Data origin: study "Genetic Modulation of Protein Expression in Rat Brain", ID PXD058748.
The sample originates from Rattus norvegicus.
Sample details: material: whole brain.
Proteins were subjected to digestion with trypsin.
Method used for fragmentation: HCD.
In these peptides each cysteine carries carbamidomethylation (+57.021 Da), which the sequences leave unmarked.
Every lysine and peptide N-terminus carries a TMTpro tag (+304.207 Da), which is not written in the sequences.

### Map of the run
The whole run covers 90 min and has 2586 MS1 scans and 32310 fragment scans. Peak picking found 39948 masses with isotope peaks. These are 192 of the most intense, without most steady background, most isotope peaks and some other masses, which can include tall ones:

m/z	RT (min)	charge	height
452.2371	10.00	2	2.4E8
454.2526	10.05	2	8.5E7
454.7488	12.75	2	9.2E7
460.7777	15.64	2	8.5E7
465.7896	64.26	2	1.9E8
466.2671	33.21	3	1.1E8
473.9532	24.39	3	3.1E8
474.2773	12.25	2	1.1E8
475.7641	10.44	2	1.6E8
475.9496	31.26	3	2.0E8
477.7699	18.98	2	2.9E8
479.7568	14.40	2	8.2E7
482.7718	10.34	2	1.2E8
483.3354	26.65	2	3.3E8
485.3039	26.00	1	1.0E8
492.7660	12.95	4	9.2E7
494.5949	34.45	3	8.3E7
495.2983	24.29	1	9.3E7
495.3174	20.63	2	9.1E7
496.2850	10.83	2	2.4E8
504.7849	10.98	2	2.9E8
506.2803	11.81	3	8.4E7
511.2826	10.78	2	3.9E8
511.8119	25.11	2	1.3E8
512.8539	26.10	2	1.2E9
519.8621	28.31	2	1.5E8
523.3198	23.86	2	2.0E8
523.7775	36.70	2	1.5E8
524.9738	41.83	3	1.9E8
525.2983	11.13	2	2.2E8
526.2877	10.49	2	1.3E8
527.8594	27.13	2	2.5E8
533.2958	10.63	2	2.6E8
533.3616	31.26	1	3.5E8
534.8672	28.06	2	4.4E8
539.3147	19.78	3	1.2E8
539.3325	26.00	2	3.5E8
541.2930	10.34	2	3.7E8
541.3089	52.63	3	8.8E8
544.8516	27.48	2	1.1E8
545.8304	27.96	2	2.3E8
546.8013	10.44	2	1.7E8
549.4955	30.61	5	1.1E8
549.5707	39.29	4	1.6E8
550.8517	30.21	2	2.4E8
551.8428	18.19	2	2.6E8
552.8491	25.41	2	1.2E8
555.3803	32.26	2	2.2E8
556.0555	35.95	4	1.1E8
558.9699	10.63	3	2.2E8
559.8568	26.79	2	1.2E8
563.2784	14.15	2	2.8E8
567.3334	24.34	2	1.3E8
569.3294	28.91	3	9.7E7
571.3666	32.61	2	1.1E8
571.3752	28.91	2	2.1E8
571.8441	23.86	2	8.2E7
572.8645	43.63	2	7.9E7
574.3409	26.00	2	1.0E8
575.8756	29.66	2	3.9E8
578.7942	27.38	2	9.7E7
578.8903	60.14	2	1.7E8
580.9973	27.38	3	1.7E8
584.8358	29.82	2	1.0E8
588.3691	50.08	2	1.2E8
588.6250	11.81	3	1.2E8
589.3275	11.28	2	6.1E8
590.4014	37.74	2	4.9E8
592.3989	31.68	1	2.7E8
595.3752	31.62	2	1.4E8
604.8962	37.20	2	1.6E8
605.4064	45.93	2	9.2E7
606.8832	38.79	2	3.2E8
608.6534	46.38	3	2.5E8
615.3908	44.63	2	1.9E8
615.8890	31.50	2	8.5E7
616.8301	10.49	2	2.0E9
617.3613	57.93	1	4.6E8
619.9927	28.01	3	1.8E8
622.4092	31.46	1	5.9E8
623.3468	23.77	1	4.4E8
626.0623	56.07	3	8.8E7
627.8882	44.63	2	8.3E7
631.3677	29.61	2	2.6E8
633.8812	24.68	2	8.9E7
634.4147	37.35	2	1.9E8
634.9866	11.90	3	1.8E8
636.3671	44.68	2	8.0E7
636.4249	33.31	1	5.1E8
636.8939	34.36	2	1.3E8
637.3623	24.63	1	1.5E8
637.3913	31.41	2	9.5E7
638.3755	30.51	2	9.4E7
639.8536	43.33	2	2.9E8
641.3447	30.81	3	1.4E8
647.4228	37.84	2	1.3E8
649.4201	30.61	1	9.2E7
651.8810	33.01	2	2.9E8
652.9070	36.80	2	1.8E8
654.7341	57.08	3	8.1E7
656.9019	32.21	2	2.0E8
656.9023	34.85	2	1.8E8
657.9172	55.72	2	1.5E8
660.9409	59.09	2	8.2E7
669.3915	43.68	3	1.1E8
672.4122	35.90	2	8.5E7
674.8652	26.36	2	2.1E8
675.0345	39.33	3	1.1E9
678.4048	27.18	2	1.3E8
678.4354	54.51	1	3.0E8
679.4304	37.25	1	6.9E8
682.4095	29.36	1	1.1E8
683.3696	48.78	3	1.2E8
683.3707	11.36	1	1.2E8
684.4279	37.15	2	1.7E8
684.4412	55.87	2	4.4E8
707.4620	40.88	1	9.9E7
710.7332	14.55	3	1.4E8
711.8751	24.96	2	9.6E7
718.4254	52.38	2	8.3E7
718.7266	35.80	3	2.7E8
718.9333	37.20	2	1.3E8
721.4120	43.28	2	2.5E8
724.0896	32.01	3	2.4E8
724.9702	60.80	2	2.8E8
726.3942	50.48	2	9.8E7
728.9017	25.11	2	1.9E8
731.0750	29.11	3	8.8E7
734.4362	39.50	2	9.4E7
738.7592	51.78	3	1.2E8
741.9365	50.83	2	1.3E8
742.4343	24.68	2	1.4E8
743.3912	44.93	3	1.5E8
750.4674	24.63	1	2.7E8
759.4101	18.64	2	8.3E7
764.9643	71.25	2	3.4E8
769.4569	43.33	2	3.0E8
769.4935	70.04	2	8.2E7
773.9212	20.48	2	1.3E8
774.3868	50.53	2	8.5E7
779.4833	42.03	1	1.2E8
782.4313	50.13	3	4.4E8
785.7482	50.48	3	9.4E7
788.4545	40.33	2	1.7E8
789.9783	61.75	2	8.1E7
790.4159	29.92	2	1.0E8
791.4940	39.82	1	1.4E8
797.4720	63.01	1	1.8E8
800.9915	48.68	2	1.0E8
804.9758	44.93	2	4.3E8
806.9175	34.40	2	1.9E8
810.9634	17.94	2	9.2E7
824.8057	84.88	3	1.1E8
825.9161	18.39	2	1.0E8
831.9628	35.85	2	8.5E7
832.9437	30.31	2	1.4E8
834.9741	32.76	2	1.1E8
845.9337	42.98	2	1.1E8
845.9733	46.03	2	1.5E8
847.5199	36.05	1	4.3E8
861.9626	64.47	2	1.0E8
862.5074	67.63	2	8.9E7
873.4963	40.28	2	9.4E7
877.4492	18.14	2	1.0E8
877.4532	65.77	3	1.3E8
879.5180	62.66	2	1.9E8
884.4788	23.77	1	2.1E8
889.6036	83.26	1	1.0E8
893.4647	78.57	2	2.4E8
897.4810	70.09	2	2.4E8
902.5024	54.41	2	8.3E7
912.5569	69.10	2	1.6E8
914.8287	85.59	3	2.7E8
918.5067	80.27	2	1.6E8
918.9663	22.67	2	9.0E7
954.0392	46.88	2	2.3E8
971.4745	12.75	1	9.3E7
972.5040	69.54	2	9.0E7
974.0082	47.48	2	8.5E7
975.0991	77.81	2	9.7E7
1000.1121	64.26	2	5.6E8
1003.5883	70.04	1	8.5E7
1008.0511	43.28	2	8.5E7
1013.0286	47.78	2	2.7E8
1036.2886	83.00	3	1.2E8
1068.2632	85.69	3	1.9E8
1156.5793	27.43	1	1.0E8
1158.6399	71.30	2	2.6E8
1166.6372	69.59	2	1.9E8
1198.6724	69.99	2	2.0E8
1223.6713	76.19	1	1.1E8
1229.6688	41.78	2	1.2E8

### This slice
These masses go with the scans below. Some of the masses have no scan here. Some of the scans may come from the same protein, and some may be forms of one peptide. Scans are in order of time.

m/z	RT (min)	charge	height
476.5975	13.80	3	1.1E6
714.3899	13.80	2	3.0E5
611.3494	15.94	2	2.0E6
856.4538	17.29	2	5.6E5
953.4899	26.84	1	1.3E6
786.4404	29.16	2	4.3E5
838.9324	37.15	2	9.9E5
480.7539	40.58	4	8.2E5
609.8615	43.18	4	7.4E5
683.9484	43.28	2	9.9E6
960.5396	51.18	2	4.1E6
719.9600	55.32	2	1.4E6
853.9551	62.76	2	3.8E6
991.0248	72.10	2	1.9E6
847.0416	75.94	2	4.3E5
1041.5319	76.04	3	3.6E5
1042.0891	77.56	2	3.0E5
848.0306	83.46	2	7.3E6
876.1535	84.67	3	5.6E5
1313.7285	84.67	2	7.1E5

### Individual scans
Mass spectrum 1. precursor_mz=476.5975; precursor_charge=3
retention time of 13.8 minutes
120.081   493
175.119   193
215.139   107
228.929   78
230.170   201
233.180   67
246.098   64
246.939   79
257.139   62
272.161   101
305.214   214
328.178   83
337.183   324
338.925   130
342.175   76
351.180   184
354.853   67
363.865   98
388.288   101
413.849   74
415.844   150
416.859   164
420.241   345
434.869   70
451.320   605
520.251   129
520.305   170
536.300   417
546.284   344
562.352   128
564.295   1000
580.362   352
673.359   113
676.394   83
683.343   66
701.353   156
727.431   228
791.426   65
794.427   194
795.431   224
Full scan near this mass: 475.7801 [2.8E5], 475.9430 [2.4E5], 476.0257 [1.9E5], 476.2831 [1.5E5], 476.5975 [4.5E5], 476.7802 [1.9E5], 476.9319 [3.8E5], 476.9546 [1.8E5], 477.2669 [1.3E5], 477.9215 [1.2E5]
Peptide matches:
  DGSHFEK [95%]
Protein: Contactin-3 (Cntn3, Q62682)
Annotated peaks:
imm(F) 120.081
intact tag 305.214
b4-H2O++ 342.175
b4++ 351.180
b1 420.241
y1 451.320
a3 536.300
b3-H2O 546.284
y2-H2O 562.352
b3 564.295
y2 580.362
a4 673.359
b4-H2O 683.343
b4 701.353
y3 727.431

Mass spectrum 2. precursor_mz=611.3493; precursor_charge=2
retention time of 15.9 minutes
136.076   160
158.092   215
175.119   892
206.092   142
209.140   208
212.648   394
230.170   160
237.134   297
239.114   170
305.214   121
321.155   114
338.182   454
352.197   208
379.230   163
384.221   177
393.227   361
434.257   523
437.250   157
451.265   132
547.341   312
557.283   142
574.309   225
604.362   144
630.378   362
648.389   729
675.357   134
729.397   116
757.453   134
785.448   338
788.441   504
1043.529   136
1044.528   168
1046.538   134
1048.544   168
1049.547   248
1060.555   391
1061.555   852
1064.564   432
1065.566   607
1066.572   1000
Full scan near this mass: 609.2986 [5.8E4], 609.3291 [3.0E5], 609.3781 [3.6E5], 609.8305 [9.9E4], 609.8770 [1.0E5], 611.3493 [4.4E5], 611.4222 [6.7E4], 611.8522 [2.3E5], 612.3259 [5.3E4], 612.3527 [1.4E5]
Peptide matches:
  ELTHVYR [99%]
Protein: Oxysterol-binding protein (Osbp, D4A9D8)
Annotated peaks:
imm(Y) 136.076
y1-NH3 158.092
y1 175.119
int HV-CO 209.140
int HV 237.134
int TH 239.114
intact tag 305.214
y2-NH3 321.155
y2 338.182
int LTH 352.197
b4-H2O++ 384.221
b4++ 393.227
b1 434.257
y3 437.250
int LTHV 451.265
b2 547.341
y4-NH3 557.283
y4 574.309
b3-H2O 630.378
b3 648.389
y5 675.357
a4 757.453
b4 785.448
y6 788.441

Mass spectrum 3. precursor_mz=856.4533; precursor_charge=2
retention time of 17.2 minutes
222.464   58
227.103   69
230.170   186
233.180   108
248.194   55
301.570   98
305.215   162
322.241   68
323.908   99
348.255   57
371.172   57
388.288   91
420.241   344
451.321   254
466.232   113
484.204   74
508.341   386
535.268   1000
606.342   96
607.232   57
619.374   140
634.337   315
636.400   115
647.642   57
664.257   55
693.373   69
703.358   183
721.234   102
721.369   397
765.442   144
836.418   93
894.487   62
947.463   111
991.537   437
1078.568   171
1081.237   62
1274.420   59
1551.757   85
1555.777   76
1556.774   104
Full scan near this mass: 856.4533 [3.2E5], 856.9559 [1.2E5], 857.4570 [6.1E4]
Peptide matches:
  DDVSPEEQGK [99%]
Protein: RCG51505, isoform CRA_a (Palm3, A6IYB5)
Annotated peaks:
int PE 227.103
intact tag 305.215
b1 420.241
y1 451.321
int PEEQ 484.204
y2 508.341
b2 535.268
a3 606.342
y3-NH3 619.374
b3 634.337
y3 636.400
a4 693.373
b4-H2O 703.358
b4 721.369
y4 765.442
y5 894.487
b6 947.463
y6 991.537
y7 1078.568

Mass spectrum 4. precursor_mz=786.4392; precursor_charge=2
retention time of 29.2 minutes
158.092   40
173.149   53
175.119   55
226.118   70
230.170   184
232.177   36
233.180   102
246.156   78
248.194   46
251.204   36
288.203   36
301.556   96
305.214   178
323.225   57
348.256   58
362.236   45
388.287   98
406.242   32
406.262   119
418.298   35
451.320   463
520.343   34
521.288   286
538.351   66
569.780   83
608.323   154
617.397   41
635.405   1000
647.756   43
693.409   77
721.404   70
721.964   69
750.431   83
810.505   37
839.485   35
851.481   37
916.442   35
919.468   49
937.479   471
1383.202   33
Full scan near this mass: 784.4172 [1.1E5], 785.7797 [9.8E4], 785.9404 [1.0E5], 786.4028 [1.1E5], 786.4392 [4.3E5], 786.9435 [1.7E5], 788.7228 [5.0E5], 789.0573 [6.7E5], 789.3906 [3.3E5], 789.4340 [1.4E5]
Peptide matches:
  TDSLTDPSK [99%]
Protein: Circadian locomoter output cycles protein kaput (Clock, Q9WVS9)
Annotated peaks:
intact tag 305.214
b1 406.262
y1 451.320
y2-H2O 520.343
b2 521.288
y2 538.351
b3 608.323
y3-H2O 617.397
y3 635.405
a4 693.409
b4 721.404
y4 750.431
y5 851.481
b6-H2O 919.468
b6 937.479

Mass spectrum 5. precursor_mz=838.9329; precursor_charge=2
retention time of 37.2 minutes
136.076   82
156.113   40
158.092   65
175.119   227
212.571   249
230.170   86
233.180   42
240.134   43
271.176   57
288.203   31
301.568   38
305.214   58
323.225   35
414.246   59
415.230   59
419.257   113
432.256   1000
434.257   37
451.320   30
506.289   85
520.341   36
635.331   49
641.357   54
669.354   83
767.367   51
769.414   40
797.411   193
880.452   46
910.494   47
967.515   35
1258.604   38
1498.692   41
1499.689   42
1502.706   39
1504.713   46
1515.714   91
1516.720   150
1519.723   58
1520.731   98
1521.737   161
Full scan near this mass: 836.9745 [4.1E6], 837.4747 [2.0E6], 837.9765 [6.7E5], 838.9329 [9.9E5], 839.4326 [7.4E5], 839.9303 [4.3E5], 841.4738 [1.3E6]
Peptide matches:
  NSYQIGYDGSLR [99%]
Protein: Teneurin transmembrane protein 3 (Tenm3, A0ABK0M886)
Annotated peaks:
imm(Y) 136.076
y1-NH3 158.092
y1 175.119
y2-NH3 271.176
y2 288.203
intact tag 305.214
y4-H2O 414.246
y4-NH3 415.230
b1 419.257
y4 432.256
b2 506.289
a3 641.357
b3 669.354
y7 767.367
a4 769.414
b4 797.411
y8 880.452
b5 910.494
b6 967.515
y11 1258.604

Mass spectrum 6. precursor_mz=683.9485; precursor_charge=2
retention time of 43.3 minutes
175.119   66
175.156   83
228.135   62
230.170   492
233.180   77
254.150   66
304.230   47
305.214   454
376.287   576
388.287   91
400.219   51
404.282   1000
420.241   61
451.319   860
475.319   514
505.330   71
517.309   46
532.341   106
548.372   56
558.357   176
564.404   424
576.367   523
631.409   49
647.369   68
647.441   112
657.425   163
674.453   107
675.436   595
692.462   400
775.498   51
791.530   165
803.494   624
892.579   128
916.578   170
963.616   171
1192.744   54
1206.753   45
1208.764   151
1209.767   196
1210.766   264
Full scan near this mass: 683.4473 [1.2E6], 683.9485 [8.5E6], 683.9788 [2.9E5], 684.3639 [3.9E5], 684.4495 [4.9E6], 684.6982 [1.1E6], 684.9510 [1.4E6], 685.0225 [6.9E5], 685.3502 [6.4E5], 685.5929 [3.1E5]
Peptide matches:
  VATVQIK [98%]
Protein: Microtubule-associated protein 4 (Map4, Q5M7W5)
Annotated peaks:
int VQ 228.135
intact tag 305.214
a1 376.287
int ATVQ 400.219
b1 404.282
y1 451.319
b2 475.319
a3 548.372
b3-H2O 558.357
y2 564.404
b3 576.367
a4 647.441
b4-H2O 657.425
y3-H2O 674.453
b4 675.436
y3 692.462
a5 775.498
y4 791.530
b5 803.494
y5 892.579
b6 916.578
y6 963.616

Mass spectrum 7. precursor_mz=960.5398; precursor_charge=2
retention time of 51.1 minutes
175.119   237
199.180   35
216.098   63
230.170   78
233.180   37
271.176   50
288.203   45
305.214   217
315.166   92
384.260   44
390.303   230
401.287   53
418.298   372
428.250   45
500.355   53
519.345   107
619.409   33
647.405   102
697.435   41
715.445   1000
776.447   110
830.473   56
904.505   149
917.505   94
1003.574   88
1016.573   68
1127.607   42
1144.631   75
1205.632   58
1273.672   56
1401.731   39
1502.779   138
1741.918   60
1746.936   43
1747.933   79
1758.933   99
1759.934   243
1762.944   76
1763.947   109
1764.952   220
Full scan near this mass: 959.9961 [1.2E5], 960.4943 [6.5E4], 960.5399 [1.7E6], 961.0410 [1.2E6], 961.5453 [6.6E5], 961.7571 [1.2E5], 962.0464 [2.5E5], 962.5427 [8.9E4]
Peptide matches:
  LTQEQVSDSQVLIR [99%]
Protein: ER membrane protein complex subunit 3 (Emc3, Q5U2V8)
Annotated peaks:
y1 175.119
int SQ 216.098
y2-NH3 271.176
y2 288.203
intact tag 305.214
int QVS 315.166
y3-NH3 384.260
a1 390.303
y3 401.287
b1 418.298
int SQVL 428.250
y4 500.355
b2 519.345
a3 619.409
b3 647.405
y6-H2O 697.435
y6 715.445
b4 776.447
y7 830.473
b5 904.505
y8 917.505
b6 1003.574
y9 1016.573
y10-NH3 1127.607
y10 1144.631
b8 1205.632
y11 1273.672
y12 1401.731
y13 1502.779

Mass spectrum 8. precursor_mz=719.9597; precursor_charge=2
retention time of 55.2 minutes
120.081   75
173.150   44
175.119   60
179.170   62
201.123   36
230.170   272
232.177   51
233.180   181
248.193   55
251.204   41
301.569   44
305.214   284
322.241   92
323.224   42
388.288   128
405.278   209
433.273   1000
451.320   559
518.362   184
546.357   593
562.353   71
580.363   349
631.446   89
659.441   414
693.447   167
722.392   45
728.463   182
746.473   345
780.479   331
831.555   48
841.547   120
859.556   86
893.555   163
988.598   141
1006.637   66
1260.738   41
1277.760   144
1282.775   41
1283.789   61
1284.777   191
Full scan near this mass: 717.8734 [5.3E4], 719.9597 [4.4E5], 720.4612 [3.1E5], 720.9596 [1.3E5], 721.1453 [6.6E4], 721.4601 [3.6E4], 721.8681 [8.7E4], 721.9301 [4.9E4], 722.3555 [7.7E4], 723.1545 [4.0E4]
Peptide matches:
  QLLSIEK [55%]
  QLLSLEK [40%]
Leucine and isoleucine cannot be told apart here.
Protein: Dynamin-1 (Dnm1, P21575) (or a close relative)
Annotated peaks, assuming the first:
int LS 201.123
intact tag 305.214
a1 405.278
b1 433.273
y1 451.320
a2 518.362
b2 546.357
y2-H2O 562.353
y2 580.363
a3 631.446
b3 659.441
y3 693.447
b4-H2O 728.463
b4 746.473
y4 780.479
b5-H2O 841.547
b5 859.556
y5 893.555
b6 988.598

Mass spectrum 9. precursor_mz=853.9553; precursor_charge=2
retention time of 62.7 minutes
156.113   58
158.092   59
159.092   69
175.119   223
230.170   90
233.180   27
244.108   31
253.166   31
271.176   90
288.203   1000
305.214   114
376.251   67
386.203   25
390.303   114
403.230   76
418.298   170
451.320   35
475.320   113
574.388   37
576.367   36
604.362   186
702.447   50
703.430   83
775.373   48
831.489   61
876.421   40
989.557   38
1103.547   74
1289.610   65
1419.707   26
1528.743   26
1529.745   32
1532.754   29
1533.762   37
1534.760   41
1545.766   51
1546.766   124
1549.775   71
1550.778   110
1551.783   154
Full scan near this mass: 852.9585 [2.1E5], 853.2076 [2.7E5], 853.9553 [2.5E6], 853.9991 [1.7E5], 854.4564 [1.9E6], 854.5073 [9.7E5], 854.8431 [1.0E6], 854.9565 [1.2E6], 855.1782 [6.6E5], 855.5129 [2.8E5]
Peptide matches:
  LGEVQTGWEDLR [99%]
Protein: Spectrin beta chain, non-erythrocytic 2 (Sptbn2, Q9QWN8)
Annotated peaks:
y1-NH3 158.092
imm(W) 159.092
y1 175.119
int GW 244.108
y2-NH3 271.176
y2 288.203
intact tag 305.214
y3-NH3 386.203
a1 390.303
y3 403.230
b1 418.298
b2 475.320
a3 576.367
b3 604.362
b4 703.430
y6 775.373
b5 831.489
y7 876.421
b7 989.557
y9 1103.547
y11 1289.610
b10 1419.707

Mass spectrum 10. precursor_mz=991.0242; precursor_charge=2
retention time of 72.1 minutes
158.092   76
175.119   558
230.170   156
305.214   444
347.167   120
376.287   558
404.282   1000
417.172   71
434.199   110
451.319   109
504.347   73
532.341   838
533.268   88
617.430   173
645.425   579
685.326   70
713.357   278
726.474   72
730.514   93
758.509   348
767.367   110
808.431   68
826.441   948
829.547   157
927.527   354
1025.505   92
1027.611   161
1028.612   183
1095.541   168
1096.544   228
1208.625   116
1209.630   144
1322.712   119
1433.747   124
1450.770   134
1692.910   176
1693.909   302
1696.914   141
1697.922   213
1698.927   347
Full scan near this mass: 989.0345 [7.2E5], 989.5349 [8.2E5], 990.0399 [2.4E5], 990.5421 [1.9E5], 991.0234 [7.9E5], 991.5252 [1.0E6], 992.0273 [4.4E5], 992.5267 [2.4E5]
Peptide matches:
  VQLIAM[Oxidation]DLPM[Oxidation]VSGDR [99%]
Protein: Sodium channel protein type 2 subunit alpha (Scn2a, P04775) (or a close relative)
Annotated peaks:
y1-NH3 158.092
y1 175.119
intact tag 305.214
y3 347.167
a1 376.287
b1 404.282
y4-NH3 417.172
y4 434.199
a2 504.347
b2 532.341
y5 533.268
a3 617.430
b3 645.425
y7-CH4SO 713.357
a4 730.514
b4 758.509
y8-CH4SO 826.441
b5 829.547
b7-CH4SO 1027.611
b7-CH4SO isotope 1028.612

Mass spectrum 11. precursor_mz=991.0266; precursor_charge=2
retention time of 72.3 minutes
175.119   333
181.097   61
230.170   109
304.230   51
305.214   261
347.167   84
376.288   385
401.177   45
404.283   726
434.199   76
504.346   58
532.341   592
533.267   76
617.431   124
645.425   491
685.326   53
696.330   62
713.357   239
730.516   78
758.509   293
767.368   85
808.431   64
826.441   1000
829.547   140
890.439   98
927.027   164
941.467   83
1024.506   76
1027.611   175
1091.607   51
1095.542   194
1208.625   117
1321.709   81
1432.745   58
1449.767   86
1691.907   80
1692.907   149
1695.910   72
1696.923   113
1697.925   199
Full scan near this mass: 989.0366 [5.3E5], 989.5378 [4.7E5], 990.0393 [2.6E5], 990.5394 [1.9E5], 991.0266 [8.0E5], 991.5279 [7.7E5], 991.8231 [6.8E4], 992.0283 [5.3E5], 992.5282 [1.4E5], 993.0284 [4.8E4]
The same precursor as scan 10 and at about the same time. Recurring here: scan 10's b2, b3, b4, b5, y1, y3, y4 and y5.
Peptide matches:
  VQLIAM[Oxidation]DLPM[Oxidation]VSGDR [99%]
Protein: Sodium channel protein type 2 subunit alpha (Scn2a, P04775) (or a close relative)
Annotated peaks:
y1 175.119
intact tag 305.214
y3 347.167
a1 376.288
b1 404.283
y4 434.199
a2 504.346
b2 532.341
y5 533.267
a3 617.431
b3 645.425
y7-CH4SO 713.357
a4 730.516
b4 758.509
y8-CH4SO 826.441
b5 829.547
y8 890.439
y9-CH4SO 941.467
b7-CH4SO 1027.611
b7 1091.607
b13 1691.907
b13 isotope 1692.907

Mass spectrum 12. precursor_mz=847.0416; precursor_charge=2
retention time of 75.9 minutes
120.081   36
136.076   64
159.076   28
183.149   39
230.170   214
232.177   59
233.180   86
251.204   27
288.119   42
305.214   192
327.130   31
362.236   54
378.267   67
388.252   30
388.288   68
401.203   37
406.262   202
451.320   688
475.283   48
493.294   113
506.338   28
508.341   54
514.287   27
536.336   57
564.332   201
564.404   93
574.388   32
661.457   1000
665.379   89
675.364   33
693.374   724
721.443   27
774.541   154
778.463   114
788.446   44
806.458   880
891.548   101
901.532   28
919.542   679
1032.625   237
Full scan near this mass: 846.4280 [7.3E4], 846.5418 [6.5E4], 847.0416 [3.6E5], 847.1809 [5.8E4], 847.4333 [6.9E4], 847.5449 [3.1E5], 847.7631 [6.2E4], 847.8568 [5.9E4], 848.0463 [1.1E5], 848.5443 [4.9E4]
Peptide matches:
  TSAELLLPIK [99%]
Protein: Contactin-3 (Cntn3, Q62682)
Annotated peaks:
int SA 159.076
int SAE 288.119
intact tag 305.214
a1 378.267
int SAEL 401.203
b1 406.262
y1 451.320
b2-H2O 475.283
b2 493.294
a3 536.336
b3 564.332
y2 564.404
y3 661.457
a4 665.379
b4-H2O 675.364
b4 693.374
y4 774.541
a5 778.463
b5-H2O 788.446
b5 806.458
a6 891.548
b6-H2O 901.532
b6 919.542
b7 1032.625

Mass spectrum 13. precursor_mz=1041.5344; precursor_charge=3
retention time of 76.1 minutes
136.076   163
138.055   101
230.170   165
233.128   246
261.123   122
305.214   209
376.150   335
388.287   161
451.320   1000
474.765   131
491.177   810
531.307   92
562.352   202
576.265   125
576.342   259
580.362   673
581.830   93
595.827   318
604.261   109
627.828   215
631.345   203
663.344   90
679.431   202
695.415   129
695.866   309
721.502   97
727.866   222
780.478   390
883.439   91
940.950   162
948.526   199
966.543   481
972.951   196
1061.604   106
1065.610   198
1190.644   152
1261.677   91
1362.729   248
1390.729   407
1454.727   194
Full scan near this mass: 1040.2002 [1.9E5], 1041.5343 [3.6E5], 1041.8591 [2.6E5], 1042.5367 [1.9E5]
Peptide matches:
  RDFM[Oxidation]AALEAEPYDDIVGETVEK [99%]
Protein: Microtubule-associated protein 4 (Map4, Q5M7W5)
Annotated peaks:
imm(Y) 136.076
int PY-CO 233.128
int PY 261.123
intact tag 305.214
int PYD 376.150
y1 451.320
y6-H2O++ 474.765
int PYDD 491.177
y2-H2O 562.352
b2 576.342
y2 580.362
int PYDDI 604.261
b8++ 627.828
b9++ 663.344
y3 679.431
a3 695.415
y10-H2O++ 695.866
b10++ 727.866
y4 780.478
y6-H2O 948.526
y6 966.543
b14++ 972.951
b7-CH4SO 1061.604
y7 1065.610
b8-CH4SO 1190.644
b9-CH4SO 1261.677
y10-H2O 1390.729
b10 1454.727

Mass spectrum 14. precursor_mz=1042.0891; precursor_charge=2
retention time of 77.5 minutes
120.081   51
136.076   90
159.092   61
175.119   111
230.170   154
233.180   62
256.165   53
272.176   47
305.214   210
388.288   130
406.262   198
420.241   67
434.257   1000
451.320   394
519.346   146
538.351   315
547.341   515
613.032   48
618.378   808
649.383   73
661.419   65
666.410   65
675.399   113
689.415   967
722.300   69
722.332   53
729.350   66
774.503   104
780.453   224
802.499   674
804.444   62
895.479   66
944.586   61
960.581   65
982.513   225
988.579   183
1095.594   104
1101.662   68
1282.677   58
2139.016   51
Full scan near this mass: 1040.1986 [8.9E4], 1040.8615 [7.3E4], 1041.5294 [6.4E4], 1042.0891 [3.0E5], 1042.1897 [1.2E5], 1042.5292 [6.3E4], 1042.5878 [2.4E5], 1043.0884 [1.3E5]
Peptide matches:
  ELAALWLSDNQSK [99%]
Protein: Leucine-rich repeat-containing protein 7 (Lrrc7, P70587)
Annotated peaks:
imm(W) 159.092
int LAA 256.165
intact tag 305.214
a1 406.262
b1 434.257
y1 451.320
a2 519.346
y2 538.351
b2 547.341
b3 618.378
y3-NH3 649.383
a4 661.419
y3 666.410
b4 689.415
a5 774.503
y4 780.453
b5 802.499
y5 895.479
a6 960.581
y6 982.513
b6 988.579
y7 1095.594
b7 1101.662

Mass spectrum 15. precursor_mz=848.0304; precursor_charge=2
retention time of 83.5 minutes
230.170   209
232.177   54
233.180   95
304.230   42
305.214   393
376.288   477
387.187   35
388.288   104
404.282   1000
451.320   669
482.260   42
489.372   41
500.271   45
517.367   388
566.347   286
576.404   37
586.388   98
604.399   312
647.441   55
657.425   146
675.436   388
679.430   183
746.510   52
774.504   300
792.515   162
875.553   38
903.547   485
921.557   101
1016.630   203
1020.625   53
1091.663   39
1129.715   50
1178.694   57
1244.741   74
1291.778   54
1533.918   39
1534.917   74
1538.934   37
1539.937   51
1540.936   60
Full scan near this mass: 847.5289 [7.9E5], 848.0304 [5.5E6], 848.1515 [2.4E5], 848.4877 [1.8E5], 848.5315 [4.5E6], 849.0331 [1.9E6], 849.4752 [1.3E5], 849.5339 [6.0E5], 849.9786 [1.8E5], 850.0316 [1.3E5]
Peptide matches:
  VAVTVEIDLK [35%]
  VAVTEVILDK [35%]
  VAVTEVIDLK [5%]
The order of two neighbouring residues is in doubt.
Annotated peaks, assuming the first:
intact tag 305.214
a1 376.288
b1 404.282
y1 451.320
a4 647.441
b4-H2O 657.425
b4 675.436
y3 679.430
a5 746.510
b5 774.504
y4 792.515
a6 875.553
b6 903.547
y5 921.557
b7 1016.630
y6 1020.625
b9 1244.741
y9 1291.778

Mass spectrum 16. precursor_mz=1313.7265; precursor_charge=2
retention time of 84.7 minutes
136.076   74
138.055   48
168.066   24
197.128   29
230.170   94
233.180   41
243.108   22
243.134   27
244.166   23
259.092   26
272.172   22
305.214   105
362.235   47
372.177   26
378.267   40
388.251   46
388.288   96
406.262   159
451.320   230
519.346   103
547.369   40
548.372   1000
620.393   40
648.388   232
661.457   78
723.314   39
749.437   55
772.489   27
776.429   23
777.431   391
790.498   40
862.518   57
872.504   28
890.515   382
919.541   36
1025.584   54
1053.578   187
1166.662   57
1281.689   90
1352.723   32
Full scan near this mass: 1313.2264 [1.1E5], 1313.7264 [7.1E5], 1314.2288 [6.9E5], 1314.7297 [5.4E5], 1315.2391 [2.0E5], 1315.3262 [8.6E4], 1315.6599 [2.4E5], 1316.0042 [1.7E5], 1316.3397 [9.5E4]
Peptide matches:
  TLEELYLDANQIEELPK [99%]
Protein: Leucine-rich repeat-containing protein 7 (Lrrc7, P70587)
Annotated peaks:
imm(Y) 136.076
int NQ 243.108
int LE 243.134
int EE 259.092
intact tag 305.214
int LEE 372.177
a1 378.267
b1 406.262
y1 451.320
b2 519.346
y2 548.372
a3 620.393
b3 648.388
y3 661.457
a4 749.437
y4-H2O 772.489
b4 777.431
y4 790.498
a5 862.518
b5-H2O 872.504
b5 890.515
y5 919.541
a6 1025.584
b6 1053.578
b7 1166.662
b8 1281.689
b9 1352.723

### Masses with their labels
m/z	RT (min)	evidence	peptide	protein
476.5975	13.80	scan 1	DGSHFEK	Cntn3
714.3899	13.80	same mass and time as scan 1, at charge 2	DGSHFEK	Cntn3
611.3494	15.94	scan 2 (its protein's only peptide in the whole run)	ELTHVYR	Osbp (rests on one peptide)
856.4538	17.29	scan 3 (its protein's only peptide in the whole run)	DDVSPEEQGK	Palm3 (rests on one peptide)
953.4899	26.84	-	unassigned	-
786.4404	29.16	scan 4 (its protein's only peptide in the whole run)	TDSLTDPSK	Clock (rests on one peptide)
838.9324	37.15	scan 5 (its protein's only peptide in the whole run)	NSYQIGYDGSLR	Tenm3 (rests on one peptide)
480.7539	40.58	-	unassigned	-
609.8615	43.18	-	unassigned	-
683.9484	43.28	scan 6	VATVQIK	Map4
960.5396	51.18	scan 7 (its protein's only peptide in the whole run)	LTQEQVSDSQVLIR	Emc3 (rests on one peptide)
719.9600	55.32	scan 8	QLLSIEK (I or L uncertain)	Dnm1 (or a close relative)
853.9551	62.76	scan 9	LGEVQTGWEDLR	Sptbn2
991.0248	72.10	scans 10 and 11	VQLIAM[Oxidation]DLPM[Oxidation]VSGDR	Scn2a (or a close relative)
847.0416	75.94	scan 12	TSAELLLPIK	Cntn3
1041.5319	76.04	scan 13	RDFM[Oxidation]AALEAEPYDDIVGETVEK	Map4
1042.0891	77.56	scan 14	ELAALWLSDNQSK	Lrrc7
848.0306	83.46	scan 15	VAVTVEIDLK (only a guess)	-
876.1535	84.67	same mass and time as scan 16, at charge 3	TLEELYLDANQIEELPK	Lrrc7
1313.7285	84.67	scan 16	TLEELYLDANQIEELPK	Lrrc7

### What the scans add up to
- Scans 1 and 12: 2 peptides of Contactin-3 (Cntn3, Q62682). These scans cover residues 547-553 and 958-967 of its 1028 residues.
- Scans 6 and 13: 2 peptides of Microtubule-associated protein 4 (Map4, Q5M7W5). These scans cover residues 23-44 and 559-565 of its 1057 residues.
- Scans 14 and 16: 2 peptides of Leucine-rich repeat-containing protein 7 (Lrrc7, P70587). These scans cover residues 47-63 and 392-404 of its 1490 residues.